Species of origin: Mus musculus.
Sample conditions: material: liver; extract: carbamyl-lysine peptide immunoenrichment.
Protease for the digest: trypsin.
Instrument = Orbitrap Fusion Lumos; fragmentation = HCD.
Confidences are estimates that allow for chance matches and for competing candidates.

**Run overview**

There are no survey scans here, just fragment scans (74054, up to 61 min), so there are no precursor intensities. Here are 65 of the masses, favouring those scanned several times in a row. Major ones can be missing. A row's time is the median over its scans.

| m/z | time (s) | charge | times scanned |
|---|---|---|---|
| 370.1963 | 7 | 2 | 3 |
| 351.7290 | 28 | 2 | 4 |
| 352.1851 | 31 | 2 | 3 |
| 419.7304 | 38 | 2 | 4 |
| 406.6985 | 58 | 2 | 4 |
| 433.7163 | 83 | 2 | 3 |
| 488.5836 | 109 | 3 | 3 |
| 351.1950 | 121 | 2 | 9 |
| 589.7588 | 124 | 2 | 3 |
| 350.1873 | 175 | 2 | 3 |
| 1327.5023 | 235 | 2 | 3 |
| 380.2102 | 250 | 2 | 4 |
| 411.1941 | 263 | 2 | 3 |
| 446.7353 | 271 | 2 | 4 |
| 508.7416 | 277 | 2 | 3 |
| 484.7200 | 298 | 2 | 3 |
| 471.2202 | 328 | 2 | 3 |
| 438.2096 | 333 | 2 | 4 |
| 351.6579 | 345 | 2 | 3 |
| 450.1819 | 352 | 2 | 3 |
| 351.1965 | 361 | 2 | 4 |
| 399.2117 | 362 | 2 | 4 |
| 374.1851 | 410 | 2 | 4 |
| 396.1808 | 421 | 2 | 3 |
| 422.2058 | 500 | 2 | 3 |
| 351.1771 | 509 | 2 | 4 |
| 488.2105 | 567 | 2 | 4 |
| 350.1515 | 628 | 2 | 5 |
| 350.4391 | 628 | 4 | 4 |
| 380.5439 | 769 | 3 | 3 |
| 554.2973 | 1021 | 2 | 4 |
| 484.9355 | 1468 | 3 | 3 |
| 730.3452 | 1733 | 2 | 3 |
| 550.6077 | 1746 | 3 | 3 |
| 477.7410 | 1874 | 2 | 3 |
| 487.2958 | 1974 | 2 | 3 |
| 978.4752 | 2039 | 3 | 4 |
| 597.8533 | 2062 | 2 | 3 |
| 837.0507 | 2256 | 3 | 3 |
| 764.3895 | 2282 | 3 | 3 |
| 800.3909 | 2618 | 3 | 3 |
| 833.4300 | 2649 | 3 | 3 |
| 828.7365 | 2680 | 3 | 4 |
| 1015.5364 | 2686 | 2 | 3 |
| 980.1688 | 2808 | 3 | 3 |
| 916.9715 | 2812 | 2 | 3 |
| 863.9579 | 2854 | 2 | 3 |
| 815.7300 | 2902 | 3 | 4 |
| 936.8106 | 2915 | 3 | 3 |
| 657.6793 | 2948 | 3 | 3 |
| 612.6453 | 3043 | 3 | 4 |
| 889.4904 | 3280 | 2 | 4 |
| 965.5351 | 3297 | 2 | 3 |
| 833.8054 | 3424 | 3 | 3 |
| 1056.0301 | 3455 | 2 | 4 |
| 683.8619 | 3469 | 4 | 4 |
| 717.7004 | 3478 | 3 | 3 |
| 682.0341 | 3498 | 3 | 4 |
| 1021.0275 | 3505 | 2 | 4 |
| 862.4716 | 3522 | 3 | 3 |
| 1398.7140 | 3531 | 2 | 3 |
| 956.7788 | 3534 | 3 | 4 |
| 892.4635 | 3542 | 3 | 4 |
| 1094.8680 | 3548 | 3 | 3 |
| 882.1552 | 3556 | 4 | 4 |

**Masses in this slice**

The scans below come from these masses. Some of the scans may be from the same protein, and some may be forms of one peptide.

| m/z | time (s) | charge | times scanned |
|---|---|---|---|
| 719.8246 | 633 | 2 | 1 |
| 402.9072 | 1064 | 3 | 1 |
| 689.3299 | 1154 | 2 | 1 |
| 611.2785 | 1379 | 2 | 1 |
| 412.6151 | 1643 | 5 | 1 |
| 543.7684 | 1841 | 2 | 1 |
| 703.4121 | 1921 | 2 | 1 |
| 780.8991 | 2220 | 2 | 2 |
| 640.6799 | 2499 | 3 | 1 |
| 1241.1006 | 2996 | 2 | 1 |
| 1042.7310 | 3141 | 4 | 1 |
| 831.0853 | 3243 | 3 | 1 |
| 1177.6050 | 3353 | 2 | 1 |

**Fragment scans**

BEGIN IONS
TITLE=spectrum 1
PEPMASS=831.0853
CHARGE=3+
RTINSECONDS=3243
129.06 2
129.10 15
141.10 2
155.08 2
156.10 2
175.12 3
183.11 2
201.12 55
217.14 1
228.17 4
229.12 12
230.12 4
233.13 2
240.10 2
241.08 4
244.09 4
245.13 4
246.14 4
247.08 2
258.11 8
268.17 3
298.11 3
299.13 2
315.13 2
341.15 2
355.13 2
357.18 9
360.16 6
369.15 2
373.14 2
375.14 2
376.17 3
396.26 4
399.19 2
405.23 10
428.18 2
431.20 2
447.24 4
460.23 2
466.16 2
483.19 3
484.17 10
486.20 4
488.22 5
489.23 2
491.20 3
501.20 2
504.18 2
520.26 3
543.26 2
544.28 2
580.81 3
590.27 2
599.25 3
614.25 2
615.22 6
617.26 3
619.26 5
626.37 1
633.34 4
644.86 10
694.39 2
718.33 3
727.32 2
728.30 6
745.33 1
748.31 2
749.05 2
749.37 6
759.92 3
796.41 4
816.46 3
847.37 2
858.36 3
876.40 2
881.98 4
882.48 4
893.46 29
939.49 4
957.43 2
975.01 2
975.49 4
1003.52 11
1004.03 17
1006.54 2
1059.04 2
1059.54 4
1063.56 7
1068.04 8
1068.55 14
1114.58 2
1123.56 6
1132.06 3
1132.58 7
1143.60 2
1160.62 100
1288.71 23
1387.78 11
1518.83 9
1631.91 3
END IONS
Interpreted peaks: y1 at 175.12, y3 at 405.23, y4 at 520.26, y5 at 633.34, y6 at 796.41, y7 at 893.46, y7++ at 447.24, y8 at 1006.54, y9 at 1063.56, y10 at 1160.62, y10++ at 580.81, y11 at 1288.71, y11++ at 644.86, y12 at 1387.78, y12++ at 694.39, y13 at 1518.83, y13++ at 759.92, y14 at 1631.91, y14++ at 816.46, y15++ at 881.98, y16++ at 939.49, y17++ at 975.01, y18++ at 1003.52, y19++ at 1068.04, b2 at 229.12, b3 at 357.18, y10-NH3 at 1143.60, y19-H2O++ at 1059.04, y19-NH3++ at 1059.54, y20-NH3++ at 1123.56, a2 at 201.12, internal-PG at 155.08, internal-ML-CO at 217.14, internal-VK at 228.17, internal-QE-CO at 230.12, internal-QE-H2O at 240.10, internal-GAD at 244.09, internal-ML at 245.13, internal-DM at 247.08, internal-QE at 258.11, internal-PGL at 268.17, internal-QEG at 315.13, internal-DML at 360.16, internal-EGAD at 373.14, internal-GADM at 375.14, internal-MLM at 376.17, internal-KPGL at 396.26, internal-ADML at 431.20, internal-DMLM at 491.20, y15++ iso1 at 882.48, y18++ iso1 at 1004.03, y19++ iso1 at 1068.55
Sequence: DIQEGADMLMVKPGLPYLDMVR
Confidence: very strong, 99%
From: Delta-aminolevulinic acid dehydratase (Alad, P10518)

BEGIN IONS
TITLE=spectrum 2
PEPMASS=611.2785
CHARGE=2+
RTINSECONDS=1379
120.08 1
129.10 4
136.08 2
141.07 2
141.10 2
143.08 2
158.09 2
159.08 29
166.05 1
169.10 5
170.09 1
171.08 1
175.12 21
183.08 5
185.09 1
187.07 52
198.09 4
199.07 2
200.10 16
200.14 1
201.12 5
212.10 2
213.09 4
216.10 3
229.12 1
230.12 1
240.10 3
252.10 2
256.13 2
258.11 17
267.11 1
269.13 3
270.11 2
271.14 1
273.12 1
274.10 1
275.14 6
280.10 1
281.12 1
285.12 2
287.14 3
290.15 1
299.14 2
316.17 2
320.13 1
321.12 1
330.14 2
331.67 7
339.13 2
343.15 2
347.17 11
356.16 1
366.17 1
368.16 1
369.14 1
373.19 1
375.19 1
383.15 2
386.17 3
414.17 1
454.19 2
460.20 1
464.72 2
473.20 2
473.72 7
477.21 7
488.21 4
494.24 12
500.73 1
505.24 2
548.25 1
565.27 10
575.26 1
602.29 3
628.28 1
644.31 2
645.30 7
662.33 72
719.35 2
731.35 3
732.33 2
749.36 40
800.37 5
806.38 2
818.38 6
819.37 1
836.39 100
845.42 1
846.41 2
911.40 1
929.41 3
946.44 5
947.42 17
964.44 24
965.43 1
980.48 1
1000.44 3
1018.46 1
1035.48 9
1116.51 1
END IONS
Interpreted peaks: y1 at 175.12, y2 at 290.15, y3 at 347.17, y4 at 494.24, y5 at 565.27, y6 at 662.33, y6++ at 331.67, y7 at 749.36, y8 at 836.39, y9 at 964.44, y10 at 1035.48, b2 at 187.07, b3 at 258.11, b4 at 386.17, b5 at 473.20, y1-NH3 at 158.09, y2-NH3 at 273.12, y3-NH3 at 330.14, y4-NH3 at 477.21, y5-NH3 at 548.25, y6-H2O at 644.31, y6-NH3 at 645.30, y7-H2O at 731.35, y7-NH3 at 732.33, y7-H2O++ at 366.17, y8-H2O at 818.38, y8-NH3 at 819.37, y9-H2O at 946.44, y9-NH3 at 947.42, y9-H2O++ at 473.72, y10-NH3 at 1018.46, b3-H2O at 240.10, b4-H2O at 368.16, b4-NH3 at 369.14, a2 at 159.08, a3 at 230.12, internal-PA-CO at 141.10, internal-AA at 143.08, internal-PA at 169.10, internal-SP at 185.09, internal-QS-H2O at 198.09, internal-AQ at 200.10, internal-QS at 216.10, internal-SPA at 256.13, internal-AQS-H2O at 269.13, internal-AAQ at 271.14, internal-AQS at 287.14, internal-PAF at 316.17, internal-FGD at 320.13, internal-PAFG at 373.19, internal-PAFGD at 488.21, imm(F) at 120.08
Sequence: DAAQSSPAFGDR
Confidence: very strong, 99%
From: Delta-aminolevulinic acid dehydratase (Alad, P10518)

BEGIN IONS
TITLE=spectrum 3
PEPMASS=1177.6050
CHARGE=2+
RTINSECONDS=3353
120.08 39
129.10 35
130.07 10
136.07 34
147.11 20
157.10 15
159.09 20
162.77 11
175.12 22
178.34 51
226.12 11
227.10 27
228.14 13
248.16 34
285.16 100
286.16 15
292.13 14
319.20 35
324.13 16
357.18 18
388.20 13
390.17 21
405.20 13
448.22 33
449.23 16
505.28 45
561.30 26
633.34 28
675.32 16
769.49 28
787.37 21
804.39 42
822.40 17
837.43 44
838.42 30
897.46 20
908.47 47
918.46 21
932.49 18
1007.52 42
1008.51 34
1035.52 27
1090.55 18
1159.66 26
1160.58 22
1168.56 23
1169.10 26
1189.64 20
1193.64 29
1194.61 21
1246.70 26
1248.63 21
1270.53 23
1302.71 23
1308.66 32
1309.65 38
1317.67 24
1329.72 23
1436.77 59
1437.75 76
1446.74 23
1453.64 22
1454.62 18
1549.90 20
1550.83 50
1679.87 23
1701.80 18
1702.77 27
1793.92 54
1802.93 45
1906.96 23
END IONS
Interpreted peaks: none
Sequence: not identified

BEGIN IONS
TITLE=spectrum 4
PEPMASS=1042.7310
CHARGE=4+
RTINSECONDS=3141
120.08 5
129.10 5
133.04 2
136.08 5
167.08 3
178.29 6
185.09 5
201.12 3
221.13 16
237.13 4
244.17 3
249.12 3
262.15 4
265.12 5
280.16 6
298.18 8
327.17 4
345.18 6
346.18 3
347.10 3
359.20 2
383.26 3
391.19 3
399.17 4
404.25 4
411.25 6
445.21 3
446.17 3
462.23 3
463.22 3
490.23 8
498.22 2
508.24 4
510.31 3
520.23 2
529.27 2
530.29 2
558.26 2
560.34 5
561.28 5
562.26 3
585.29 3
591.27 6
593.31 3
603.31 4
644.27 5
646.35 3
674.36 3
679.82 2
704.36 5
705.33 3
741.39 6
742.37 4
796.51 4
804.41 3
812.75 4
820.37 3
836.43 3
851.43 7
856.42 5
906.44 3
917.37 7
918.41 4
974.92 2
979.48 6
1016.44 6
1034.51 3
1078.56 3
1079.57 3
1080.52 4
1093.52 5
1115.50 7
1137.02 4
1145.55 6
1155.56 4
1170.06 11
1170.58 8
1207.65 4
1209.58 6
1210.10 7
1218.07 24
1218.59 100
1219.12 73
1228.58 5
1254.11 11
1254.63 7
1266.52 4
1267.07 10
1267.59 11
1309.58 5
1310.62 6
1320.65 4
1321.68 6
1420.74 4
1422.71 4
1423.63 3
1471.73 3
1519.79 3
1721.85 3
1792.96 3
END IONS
Interpreted peaks: y2 at 262.15, y3 at 391.19, y4 at 520.23, y5 at 591.27, y6 at 704.36, y7 at 851.43, y9 at 979.48, y10 at 1093.52, y12 at 1309.58, y13 at 1422.71, y22++ at 1218.07, b2 at 249.12, b3 at 346.18, a2 at 221.13, imm(F) at 120.08, imm(C(cam)) at 133.04, imm(Y) at 136.08
Sequence: TFPSLLVAC[Carbamidomethyl]DVC[Carbamidomethyl]LC[Carbamidomethyl]PYTSHGHC[Carbamidomethyl]GLLSENGAFLAEESR
Confidence: strong, 90%
From: Delta-aminolevulinic acid dehydratase (Alad, P10518)

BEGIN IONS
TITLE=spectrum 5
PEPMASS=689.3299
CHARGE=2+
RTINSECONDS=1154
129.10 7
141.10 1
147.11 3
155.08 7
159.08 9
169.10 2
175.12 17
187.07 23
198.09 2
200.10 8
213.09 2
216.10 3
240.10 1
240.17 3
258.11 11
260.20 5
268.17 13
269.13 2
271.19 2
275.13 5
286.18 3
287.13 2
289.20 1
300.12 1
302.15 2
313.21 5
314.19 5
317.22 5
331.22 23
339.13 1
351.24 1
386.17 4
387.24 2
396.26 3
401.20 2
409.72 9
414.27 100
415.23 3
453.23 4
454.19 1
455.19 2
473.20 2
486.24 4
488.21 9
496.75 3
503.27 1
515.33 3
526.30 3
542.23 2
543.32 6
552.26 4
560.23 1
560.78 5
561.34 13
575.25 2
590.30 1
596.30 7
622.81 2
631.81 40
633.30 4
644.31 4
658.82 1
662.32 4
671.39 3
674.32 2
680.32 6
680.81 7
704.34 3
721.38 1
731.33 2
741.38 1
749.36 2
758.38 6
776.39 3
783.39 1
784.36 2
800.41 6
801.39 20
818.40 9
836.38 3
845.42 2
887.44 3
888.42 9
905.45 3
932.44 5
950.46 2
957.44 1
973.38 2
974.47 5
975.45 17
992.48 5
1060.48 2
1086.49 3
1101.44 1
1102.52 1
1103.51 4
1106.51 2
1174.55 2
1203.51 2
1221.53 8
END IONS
Relative to scan 2, the neutral mass is about 156.10 Da heavier. Recurring here: that scan's b2, b3, b4, b5 and y1. Shifted by that mass, divided by the ion's charge: scan 2's y3 to 503.27 (y4 here), y5 to 721.38 (y6 here), y6++ to 409.72 (y7++ here), y7 to 905.45 (y8 here), y8 to 992.48 (y9 here).
Interpreted peaks: y1 at 175.12, y2 at 331.22, y4 at 503.27, y6 at 721.38, y7++ at 409.72, y8 at 905.45, y8++ at 453.23, y9 at 992.48, y9++ at 496.75, y10++ at 560.78, y11++ at 596.30, y12++ at 631.81, b2 at 187.07, b3 at 258.11, b4 at 386.17, b5 at 473.20, b6 at 560.23, y2-H2O at 313.21, y2-NH3 at 314.19, y4-NH3 at 486.24, y5-NH3 at 633.30, y6-NH3 at 704.34, y7-H2O at 800.41, y7-NH3 at 801.39, y7-NH3++ at 401.20, y8-H2O at 887.44, y8-NH3 at 888.42, y9-H2O at 974.47, y9-NH3 at 975.45, y10-H2O at 1102.52, y10-NH3 at 1103.51, y10-NH3++ at 552.26, y11-NH3 at 1174.55, y12-H2O++ at 622.81, b3-H2O at 240.10, b5-H2O at 455.19, b6-H2O at 542.23, a2 at 159.08, precursor-H2O++ at 680.32, precursor-NH3++ at 680.81, internal-PA-CO at 141.10, internal-PA at 169.10, internal-QS-H2O at 198.09, internal-AQ at 200.10, internal-QS at 216.10, internal-AQS-H2O at 269.13, internal-AQS at 287.13, internal-PAFGD at 488.21, internal-PAFGDR at 644.31
Sequence: DAAQSSPAFGDRR
Confidence: very strong, 99%
From: Delta-aminolevulinic acid dehydratase (Alad, P10518)

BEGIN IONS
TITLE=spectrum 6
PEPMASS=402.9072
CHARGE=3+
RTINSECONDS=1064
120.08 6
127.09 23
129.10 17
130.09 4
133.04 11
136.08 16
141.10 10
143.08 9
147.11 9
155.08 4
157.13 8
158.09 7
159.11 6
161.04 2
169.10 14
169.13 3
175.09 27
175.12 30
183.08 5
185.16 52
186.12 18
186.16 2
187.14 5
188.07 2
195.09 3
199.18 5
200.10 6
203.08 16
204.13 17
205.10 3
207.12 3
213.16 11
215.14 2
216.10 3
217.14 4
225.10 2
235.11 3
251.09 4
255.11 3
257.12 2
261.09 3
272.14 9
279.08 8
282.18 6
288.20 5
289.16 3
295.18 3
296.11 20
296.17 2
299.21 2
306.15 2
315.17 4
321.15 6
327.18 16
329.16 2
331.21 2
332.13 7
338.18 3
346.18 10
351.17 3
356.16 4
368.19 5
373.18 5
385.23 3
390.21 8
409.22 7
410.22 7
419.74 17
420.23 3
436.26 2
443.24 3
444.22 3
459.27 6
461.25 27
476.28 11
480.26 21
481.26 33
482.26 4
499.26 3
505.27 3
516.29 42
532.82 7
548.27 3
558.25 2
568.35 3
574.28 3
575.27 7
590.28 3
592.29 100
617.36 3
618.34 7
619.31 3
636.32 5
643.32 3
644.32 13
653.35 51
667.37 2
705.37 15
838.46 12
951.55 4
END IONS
Interpreted peaks: y1 at 175.12, y2 at 289.16, y3 at 346.18, y4 at 459.27, y5 at 516.29, y6 at 653.35, y6++ at 327.18, y7 at 838.46, y7++ at 419.74, y8 at 951.55, y8++ at 476.28, y9++ at 532.82, b2 at 143.08, y1-NH3 at 158.09, y2-NH3 at 272.14, y3-NH3 at 329.16, y5-NH3 at 499.26, y6-NH3 at 636.32, internal-LK[Carbamidomethyl]H at 436.26
Sequence: AALLK[Carbamidomethyl]HGLGNR
Confidence: strong, 90%
From: Delta-aminolevulinic acid dehydratase (Alad, P10518)

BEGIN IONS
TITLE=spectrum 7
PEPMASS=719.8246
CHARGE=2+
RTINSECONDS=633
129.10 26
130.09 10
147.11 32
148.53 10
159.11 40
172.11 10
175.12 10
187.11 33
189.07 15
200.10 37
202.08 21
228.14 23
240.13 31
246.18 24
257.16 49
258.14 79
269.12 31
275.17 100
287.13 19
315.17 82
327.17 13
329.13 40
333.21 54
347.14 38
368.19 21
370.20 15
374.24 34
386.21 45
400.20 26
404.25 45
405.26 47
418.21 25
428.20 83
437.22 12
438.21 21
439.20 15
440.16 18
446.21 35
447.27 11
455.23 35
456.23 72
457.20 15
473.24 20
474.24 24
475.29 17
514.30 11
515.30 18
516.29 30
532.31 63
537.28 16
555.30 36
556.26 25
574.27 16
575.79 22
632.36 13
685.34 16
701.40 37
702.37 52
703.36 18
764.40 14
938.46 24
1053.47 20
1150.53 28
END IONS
Interpreted peaks: y1 at 175.12, y4 at 447.27, y7 at 764.40, y9 at 938.46, y10 at 1053.47, y11 at 1150.53, b2 at 202.08
Sequence: SNSPDSSTDTSGKR
Confidence: strong, 90%
From: Poly(A) RNA polymerase, mitochondrial (Mtpap, Q9D0D3)

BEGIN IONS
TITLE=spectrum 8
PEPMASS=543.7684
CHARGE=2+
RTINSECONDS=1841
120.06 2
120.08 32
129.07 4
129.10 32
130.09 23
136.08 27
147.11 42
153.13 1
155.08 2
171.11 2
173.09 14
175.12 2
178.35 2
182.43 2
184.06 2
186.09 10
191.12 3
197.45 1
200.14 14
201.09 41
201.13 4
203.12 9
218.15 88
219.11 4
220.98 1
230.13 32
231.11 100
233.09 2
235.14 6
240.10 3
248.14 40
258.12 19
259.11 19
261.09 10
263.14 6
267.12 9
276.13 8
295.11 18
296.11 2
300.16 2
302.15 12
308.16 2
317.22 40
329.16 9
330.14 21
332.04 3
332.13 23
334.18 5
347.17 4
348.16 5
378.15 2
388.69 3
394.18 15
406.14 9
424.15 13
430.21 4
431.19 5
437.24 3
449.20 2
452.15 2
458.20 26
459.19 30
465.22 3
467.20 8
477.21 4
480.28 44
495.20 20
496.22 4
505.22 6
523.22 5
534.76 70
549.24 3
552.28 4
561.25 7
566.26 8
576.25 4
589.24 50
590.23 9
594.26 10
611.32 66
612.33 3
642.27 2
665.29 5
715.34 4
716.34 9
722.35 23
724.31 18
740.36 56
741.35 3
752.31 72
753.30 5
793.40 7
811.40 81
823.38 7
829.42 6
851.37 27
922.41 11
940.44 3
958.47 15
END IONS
Interpreted peaks: y1 at 147.11, y2 at 218.15, y3 at 317.22, y4 at 480.28, y5 at 611.32, y6 at 740.36, y7 at 811.40, y8 at 958.47, b2 at 276.13, b3 at 347.17, y1-H2O at 129.10, y1-NH3 at 130.09, y2-H2O at 200.14, y2-NH3 at 201.13, y6-H2O at 722.35, y7-H2O at 793.40, b2-H2O at 258.12, b2-NH3 at 259.11, b3-H2O at 329.16, b3-NH3 at 330.14, b4-H2O at 458.20, b4-NH3 at 459.19, b5-H2O at 589.24, b5-NH3 at 590.23, b6-H2O at 752.31, b6-NH3 at 753.30, b7-H2O at 851.37, b8-H2O at 922.41, a2 at 248.14, precursor-H2O++ at 534.76, internal-VA at 171.11, internal-AE-CO at 173.09, internal-FA-CO at 191.12, internal-AE at 201.09, internal-FA at 219.11, internal-EM-CO at 233.09, internal-YV-CO at 235.14, internal-EM at 261.09, internal-YV at 263.14, internal-MY-CO at 267.12, internal-MY at 295.11, internal-AEM at 332.13, internal-FAE at 348.16, internal-MYV at 394.18, internal-EMY-H2O at 406.14, internal-EMY at 424.15, internal-MYVA at 465.22, imm(F) at 120.08, imm(Y) at 136.08
Sequence: QFAEMYVAK
Confidence: very strong, 99%
From: Elongation factor 2 (Eef2, P58252)

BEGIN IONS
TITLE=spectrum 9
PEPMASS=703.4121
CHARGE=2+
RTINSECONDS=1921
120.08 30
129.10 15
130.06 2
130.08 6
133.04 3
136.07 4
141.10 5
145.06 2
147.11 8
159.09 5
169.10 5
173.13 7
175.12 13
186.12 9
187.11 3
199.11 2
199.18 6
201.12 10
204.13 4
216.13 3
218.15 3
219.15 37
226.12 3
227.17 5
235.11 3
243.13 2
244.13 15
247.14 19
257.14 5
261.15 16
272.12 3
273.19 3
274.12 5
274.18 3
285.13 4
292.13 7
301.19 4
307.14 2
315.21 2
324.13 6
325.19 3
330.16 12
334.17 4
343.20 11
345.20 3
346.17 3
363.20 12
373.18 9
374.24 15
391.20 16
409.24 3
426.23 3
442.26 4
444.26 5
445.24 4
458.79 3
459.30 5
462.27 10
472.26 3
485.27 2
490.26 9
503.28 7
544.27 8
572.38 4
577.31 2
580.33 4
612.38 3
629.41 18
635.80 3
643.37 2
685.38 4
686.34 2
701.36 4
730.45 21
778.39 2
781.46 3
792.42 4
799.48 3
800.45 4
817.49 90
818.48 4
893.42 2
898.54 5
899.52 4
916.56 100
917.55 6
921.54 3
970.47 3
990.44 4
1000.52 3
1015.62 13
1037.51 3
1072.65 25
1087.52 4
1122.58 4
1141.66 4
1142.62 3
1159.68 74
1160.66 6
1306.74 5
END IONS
Interpreted peaks: y1 at 175.12, y2 at 274.18, y3 at 459.30, y4 at 572.38, y5 at 629.41, y6 at 730.45, y7 at 817.49, y7++ at 409.24, y8 at 916.56, y9 at 1015.62, y10 at 1072.65, y11 at 1159.68, y11++ at 580.33, y12 at 1306.74, b2 at 247.14, b3 at 334.17, b4 at 391.20, b5 at 490.26, y5-NH3 at 612.38, y7-H2O at 799.48, y7-NH3 at 800.45, y8-H2O at 898.54, y8-NH3 at 899.52, y11-H2O at 1141.66, b4-H2O at 373.18, b5-H2O at 472.26, a2 at 219.15, a4 at 363.20, a5 at 462.27, internal-SG at 145.06, internal-VS-H2O at 169.10, internal-VS at 187.11, internal-SGV-H2O at 226.12, internal-FS at 235.11, internal-SGV at 244.13, internal-FSG-H2O at 274.12, internal-FSG at 292.13, internal-SGVV at 343.20, imm(F) at 120.08
Sequence: VFSGVVSTGLK[Carbamidomethyl]VR
Confidence: strong, 90%
From: Elongation factor 2 (Eef2, P58252)

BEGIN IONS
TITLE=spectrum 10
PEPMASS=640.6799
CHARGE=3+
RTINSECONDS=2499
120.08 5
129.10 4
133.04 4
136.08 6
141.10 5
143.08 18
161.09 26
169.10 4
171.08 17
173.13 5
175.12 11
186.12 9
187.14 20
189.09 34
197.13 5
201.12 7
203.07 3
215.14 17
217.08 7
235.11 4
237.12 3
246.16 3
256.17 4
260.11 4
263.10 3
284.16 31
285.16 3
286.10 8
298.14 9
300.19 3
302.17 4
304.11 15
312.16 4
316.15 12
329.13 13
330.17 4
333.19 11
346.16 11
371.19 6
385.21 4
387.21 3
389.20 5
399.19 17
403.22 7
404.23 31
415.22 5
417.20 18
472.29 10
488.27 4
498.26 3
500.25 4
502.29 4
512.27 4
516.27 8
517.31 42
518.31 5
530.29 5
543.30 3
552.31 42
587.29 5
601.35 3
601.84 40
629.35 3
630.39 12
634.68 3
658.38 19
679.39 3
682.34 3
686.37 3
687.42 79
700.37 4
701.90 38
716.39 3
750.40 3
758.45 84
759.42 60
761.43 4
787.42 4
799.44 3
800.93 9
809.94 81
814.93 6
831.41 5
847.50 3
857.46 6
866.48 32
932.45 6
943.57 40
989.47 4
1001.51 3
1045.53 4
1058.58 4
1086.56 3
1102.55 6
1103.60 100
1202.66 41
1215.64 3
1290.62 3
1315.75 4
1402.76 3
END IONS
Interpreted peaks: y1 at 175.12, y2 at 246.16, y3 at 333.19, y4 at 404.23, y5 at 517.31, y6 at 630.39, y7 at 687.42, y8 at 758.45, y9 at 943.57, y9++ at 472.29, y10 at 1103.60, y10++ at 552.31, y11 at 1202.66, y11++ at 601.84, y12 at 1315.75, y12++ at 658.38, y13++ at 701.90, y14++ at 759.42, y15++ at 809.94, y16++ at 866.48, b2 at 189.09, b3 at 302.17, b4 at 403.22, y10-NH3 at 1086.56, y10-H2O++ at 543.30, y15-H2O++ at 800.93, y16-H2O++ at 857.46, b2-H2O at 171.08, b3-H2O at 284.16, b4-H2O at 385.21, b14-NH3++ at 750.40, a2 at 161.09, precursor-H2O+++ at 634.68, internal-SL-CO at 173.13, internal-TL-CO at 187.14, internal-TL-H2O at 197.13, internal-SL at 201.12, internal-DS at 203.07, internal-TL at 215.14, internal-TD at 217.08, internal-VC[Carbamidomethyl] at 260.11, internal-TDS-H2O at 286.10, internal-SLV at 300.19, internal-TDS at 304.11, internal-LTD at 330.17, internal-C[Carbamidomethyl]K[Carbamidomethyl] at 346.16, internal-DSLV at 415.22, internal-LTDS at 417.20, imm(C(cam)) at 133.04
Sequence: STLTDSLVC[Carbamidomethyl]K[Carbamidomethyl]AGIIASAR
Confidence: strong, 90%
From: Elongation factor 2 (Eef2, P58252)

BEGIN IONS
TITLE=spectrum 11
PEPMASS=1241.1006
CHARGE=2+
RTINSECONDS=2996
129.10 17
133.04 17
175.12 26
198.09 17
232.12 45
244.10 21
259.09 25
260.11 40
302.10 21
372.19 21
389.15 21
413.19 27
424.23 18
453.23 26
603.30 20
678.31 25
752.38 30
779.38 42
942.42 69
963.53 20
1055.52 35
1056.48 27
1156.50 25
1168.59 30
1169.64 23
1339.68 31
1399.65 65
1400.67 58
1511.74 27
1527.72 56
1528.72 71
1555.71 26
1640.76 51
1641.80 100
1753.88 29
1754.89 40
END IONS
Interpreted peaks: y1 at 175.12, y6 at 678.31, y8 at 942.42, y9 at 1055.52, y10 at 1168.59, y12 at 1399.65, y13 at 1527.72, y15 at 1753.88, imm(C(cam)) at 133.04, y13 iso1 at 1528.72, y15 iso1 at 1754.89
Sequence: LNEENGALLQC[Carbamidomethyl]ALLYTSC[Carbamidomethyl]AGQR
Confidence: strong, 90%
From: SEC24 homolog C, COPII coat complex component (Sec24c, G3X972)

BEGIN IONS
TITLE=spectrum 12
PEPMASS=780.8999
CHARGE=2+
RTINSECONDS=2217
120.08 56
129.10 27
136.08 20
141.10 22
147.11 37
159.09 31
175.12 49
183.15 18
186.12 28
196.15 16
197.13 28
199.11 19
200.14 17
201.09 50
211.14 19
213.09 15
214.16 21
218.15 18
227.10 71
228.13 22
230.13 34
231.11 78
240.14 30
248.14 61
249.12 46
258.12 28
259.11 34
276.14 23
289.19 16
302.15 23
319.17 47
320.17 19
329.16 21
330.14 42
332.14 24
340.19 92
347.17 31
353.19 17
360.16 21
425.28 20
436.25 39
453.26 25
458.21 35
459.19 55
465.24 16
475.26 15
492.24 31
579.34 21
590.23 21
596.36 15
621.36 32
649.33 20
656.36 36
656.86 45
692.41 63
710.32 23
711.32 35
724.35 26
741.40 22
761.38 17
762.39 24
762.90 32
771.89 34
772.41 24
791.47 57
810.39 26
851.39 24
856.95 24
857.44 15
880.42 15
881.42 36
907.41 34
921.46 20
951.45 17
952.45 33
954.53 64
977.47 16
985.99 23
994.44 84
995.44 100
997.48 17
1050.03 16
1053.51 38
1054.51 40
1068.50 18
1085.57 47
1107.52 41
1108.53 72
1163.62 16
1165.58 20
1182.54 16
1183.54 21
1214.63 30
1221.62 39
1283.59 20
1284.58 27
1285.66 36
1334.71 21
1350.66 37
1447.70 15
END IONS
Against scan 8, this peptide measures about 474.26 Da heavier. The peaks in common include scan 8's b3, y1 and y2. Shifted by that mass: that scan's y3 to 791.47 (y7 here), y4 to 954.53 (y8 here), y5 to 1085.57 (y9 here), y6 to 1214.63 (y10 here), y7 to 1285.66 (y11 here).
Interpreted peaks: y1 at 147.11, y2 at 218.15, y3 at 289.19, y4 at 436.25, y5 at 621.36, y6 at 692.41, y7 at 791.47, y8 at 954.53, y9 at 1085.57, y10 at 1214.63, y11 at 1285.66, b3 at 347.17, y1-H2O at 129.10, y2-H2O at 200.14, b2-H2O at 258.12, b2-NH3 at 259.11, b3-H2O at 329.16, b3-NH3 at 330.14, b4-H2O at 458.21, b4-NH3 at 459.19, b5-NH3 at 590.23, b7-H2O at 851.39, b9-H2O at 1107.52, b9-NH3 at 1108.53, a2 at 248.14, a3 at 319.17, precursor-H2O++ at 771.89, internal-AK[Carbamidomethyl]FA at 475.26, imm(F) at 120.08, imm(Y) at 136.08
Sequence: QFAEMYVAK[Carbamidomethyl]FAAK
Confidence: strong, 90%
From: Elongation factor 2 (Eef2, P58252)

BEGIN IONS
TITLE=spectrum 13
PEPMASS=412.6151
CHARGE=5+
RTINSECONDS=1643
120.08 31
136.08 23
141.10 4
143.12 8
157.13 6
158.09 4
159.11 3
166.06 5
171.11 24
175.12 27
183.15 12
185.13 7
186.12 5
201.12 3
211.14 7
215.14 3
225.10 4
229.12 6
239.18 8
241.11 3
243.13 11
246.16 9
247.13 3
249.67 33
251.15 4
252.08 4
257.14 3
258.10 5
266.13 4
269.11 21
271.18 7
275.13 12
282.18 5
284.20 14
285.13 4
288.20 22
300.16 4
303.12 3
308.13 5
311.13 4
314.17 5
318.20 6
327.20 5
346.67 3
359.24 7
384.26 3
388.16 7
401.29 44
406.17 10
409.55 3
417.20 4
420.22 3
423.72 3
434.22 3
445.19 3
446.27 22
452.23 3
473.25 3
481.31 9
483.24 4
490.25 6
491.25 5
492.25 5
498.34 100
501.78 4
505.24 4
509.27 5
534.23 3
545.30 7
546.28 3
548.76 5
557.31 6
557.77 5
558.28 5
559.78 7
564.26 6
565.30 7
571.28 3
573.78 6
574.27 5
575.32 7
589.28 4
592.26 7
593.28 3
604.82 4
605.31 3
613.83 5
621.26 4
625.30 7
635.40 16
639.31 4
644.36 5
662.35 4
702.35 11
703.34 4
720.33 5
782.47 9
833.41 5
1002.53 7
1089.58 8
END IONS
Interpreted peaks: y1 at 175.12, y2 at 288.20, y3 at 401.29, y4 at 498.34, y4++ at 249.67, y5 at 635.40, y5++ at 318.20, y6 at 782.47, y8++ at 501.78, y9 at 1089.58, y9++ at 545.30, y10++ at 613.83, y10+++ at 409.55, b2 at 269.11, b3 at 406.17, b4 at 534.23, b5 at 621.26, b5++ at 311.13, b6 at 720.33, b7 at 833.41, b10++ at 557.77, b11++ at 639.31, y1-NH3 at 158.09, y2-NH3 at 271.18, y3-NH3 at 384.26, y4-NH3 at 481.31, y10-H2O++ at 604.82, y10-NH3++ at 605.31, b3-H2O at 388.16, b10-H2O++ at 548.76, a2 at 241.11, internal-PL-CO at 183.15, internal-PL at 211.14, internal-HS at 225.10, internal-HH-CO at 247.13, internal-LH at 251.15, internal-FH-CO at 257.14, internal-HQ at 266.13, internal-HH at 275.13, internal-FH at 285.13, internal-SGY at 308.13, internal-HQSV at 452.23, imm(F) at 120.08, imm(Y) at 136.08
Sequence: MHHQSVLHSGYFHPLLR
Confidence: very strong, 99%
From: Delta-aminolevulinic acid dehydratase (Alad, P10518)

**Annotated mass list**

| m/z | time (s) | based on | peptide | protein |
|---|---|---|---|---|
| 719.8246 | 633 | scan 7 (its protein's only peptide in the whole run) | SNSPDSSTDTSGKR | Mtpap (rests on one peptide) |
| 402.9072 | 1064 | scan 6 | AALLK[Carbamidomethyl]HGLGNR | Alad |
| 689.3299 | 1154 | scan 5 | DAAQSSPAFGDRR | Alad |
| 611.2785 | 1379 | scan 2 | DAAQSSPAFGDR | Alad |
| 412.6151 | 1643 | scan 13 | MHHQSVLHSGYFHPLLR | Alad |
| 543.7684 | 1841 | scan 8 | QFAEMYVAK | Eef2 |
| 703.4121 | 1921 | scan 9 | VFSGVVSTGLK[Carbamidomethyl]VR | Eef2 |
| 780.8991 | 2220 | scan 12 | QFAEMYVAK[Carbamidomethyl]FAAK | Eef2 |
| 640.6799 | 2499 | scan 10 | STLTDSLVC[Carbamidomethyl]K[Carbamidomethyl]AGIIASAR | Eef2 |
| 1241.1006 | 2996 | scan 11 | LNEENGALLQC[Carbamidomethyl]ALLYTSC[Carbamidomethyl]AGQR | Sec24c |
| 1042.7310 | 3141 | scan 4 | TFPSLLVAC[Carbamidomethyl]DVC[Carbamidomethyl]LC[Carbamidomethyl]PYTSHGHC[Carbamidomethyl]GLLSENGAFLAEESR | Alad |
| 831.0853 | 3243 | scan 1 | DIQEGADMLMVKPGLPYLDMVR | Alad |
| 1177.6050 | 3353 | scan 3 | not assigned | - |

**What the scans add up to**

- Scans 1, 2, 4, 5, 6 and 13: 6 peptides of Delta-aminolevulinic acid dehydratase (Alad, P10518). These scans cover residues 1-17, 111-147, 180-190, 210-222 and 241-262 of its 330 residues.
- Scans 8, 9, 10 and 12: 4 peptides of Elongation factor 2 (Eef2, P58252). These scans cover residues 33-50, 227-239 and 416-428 of its 858 residues.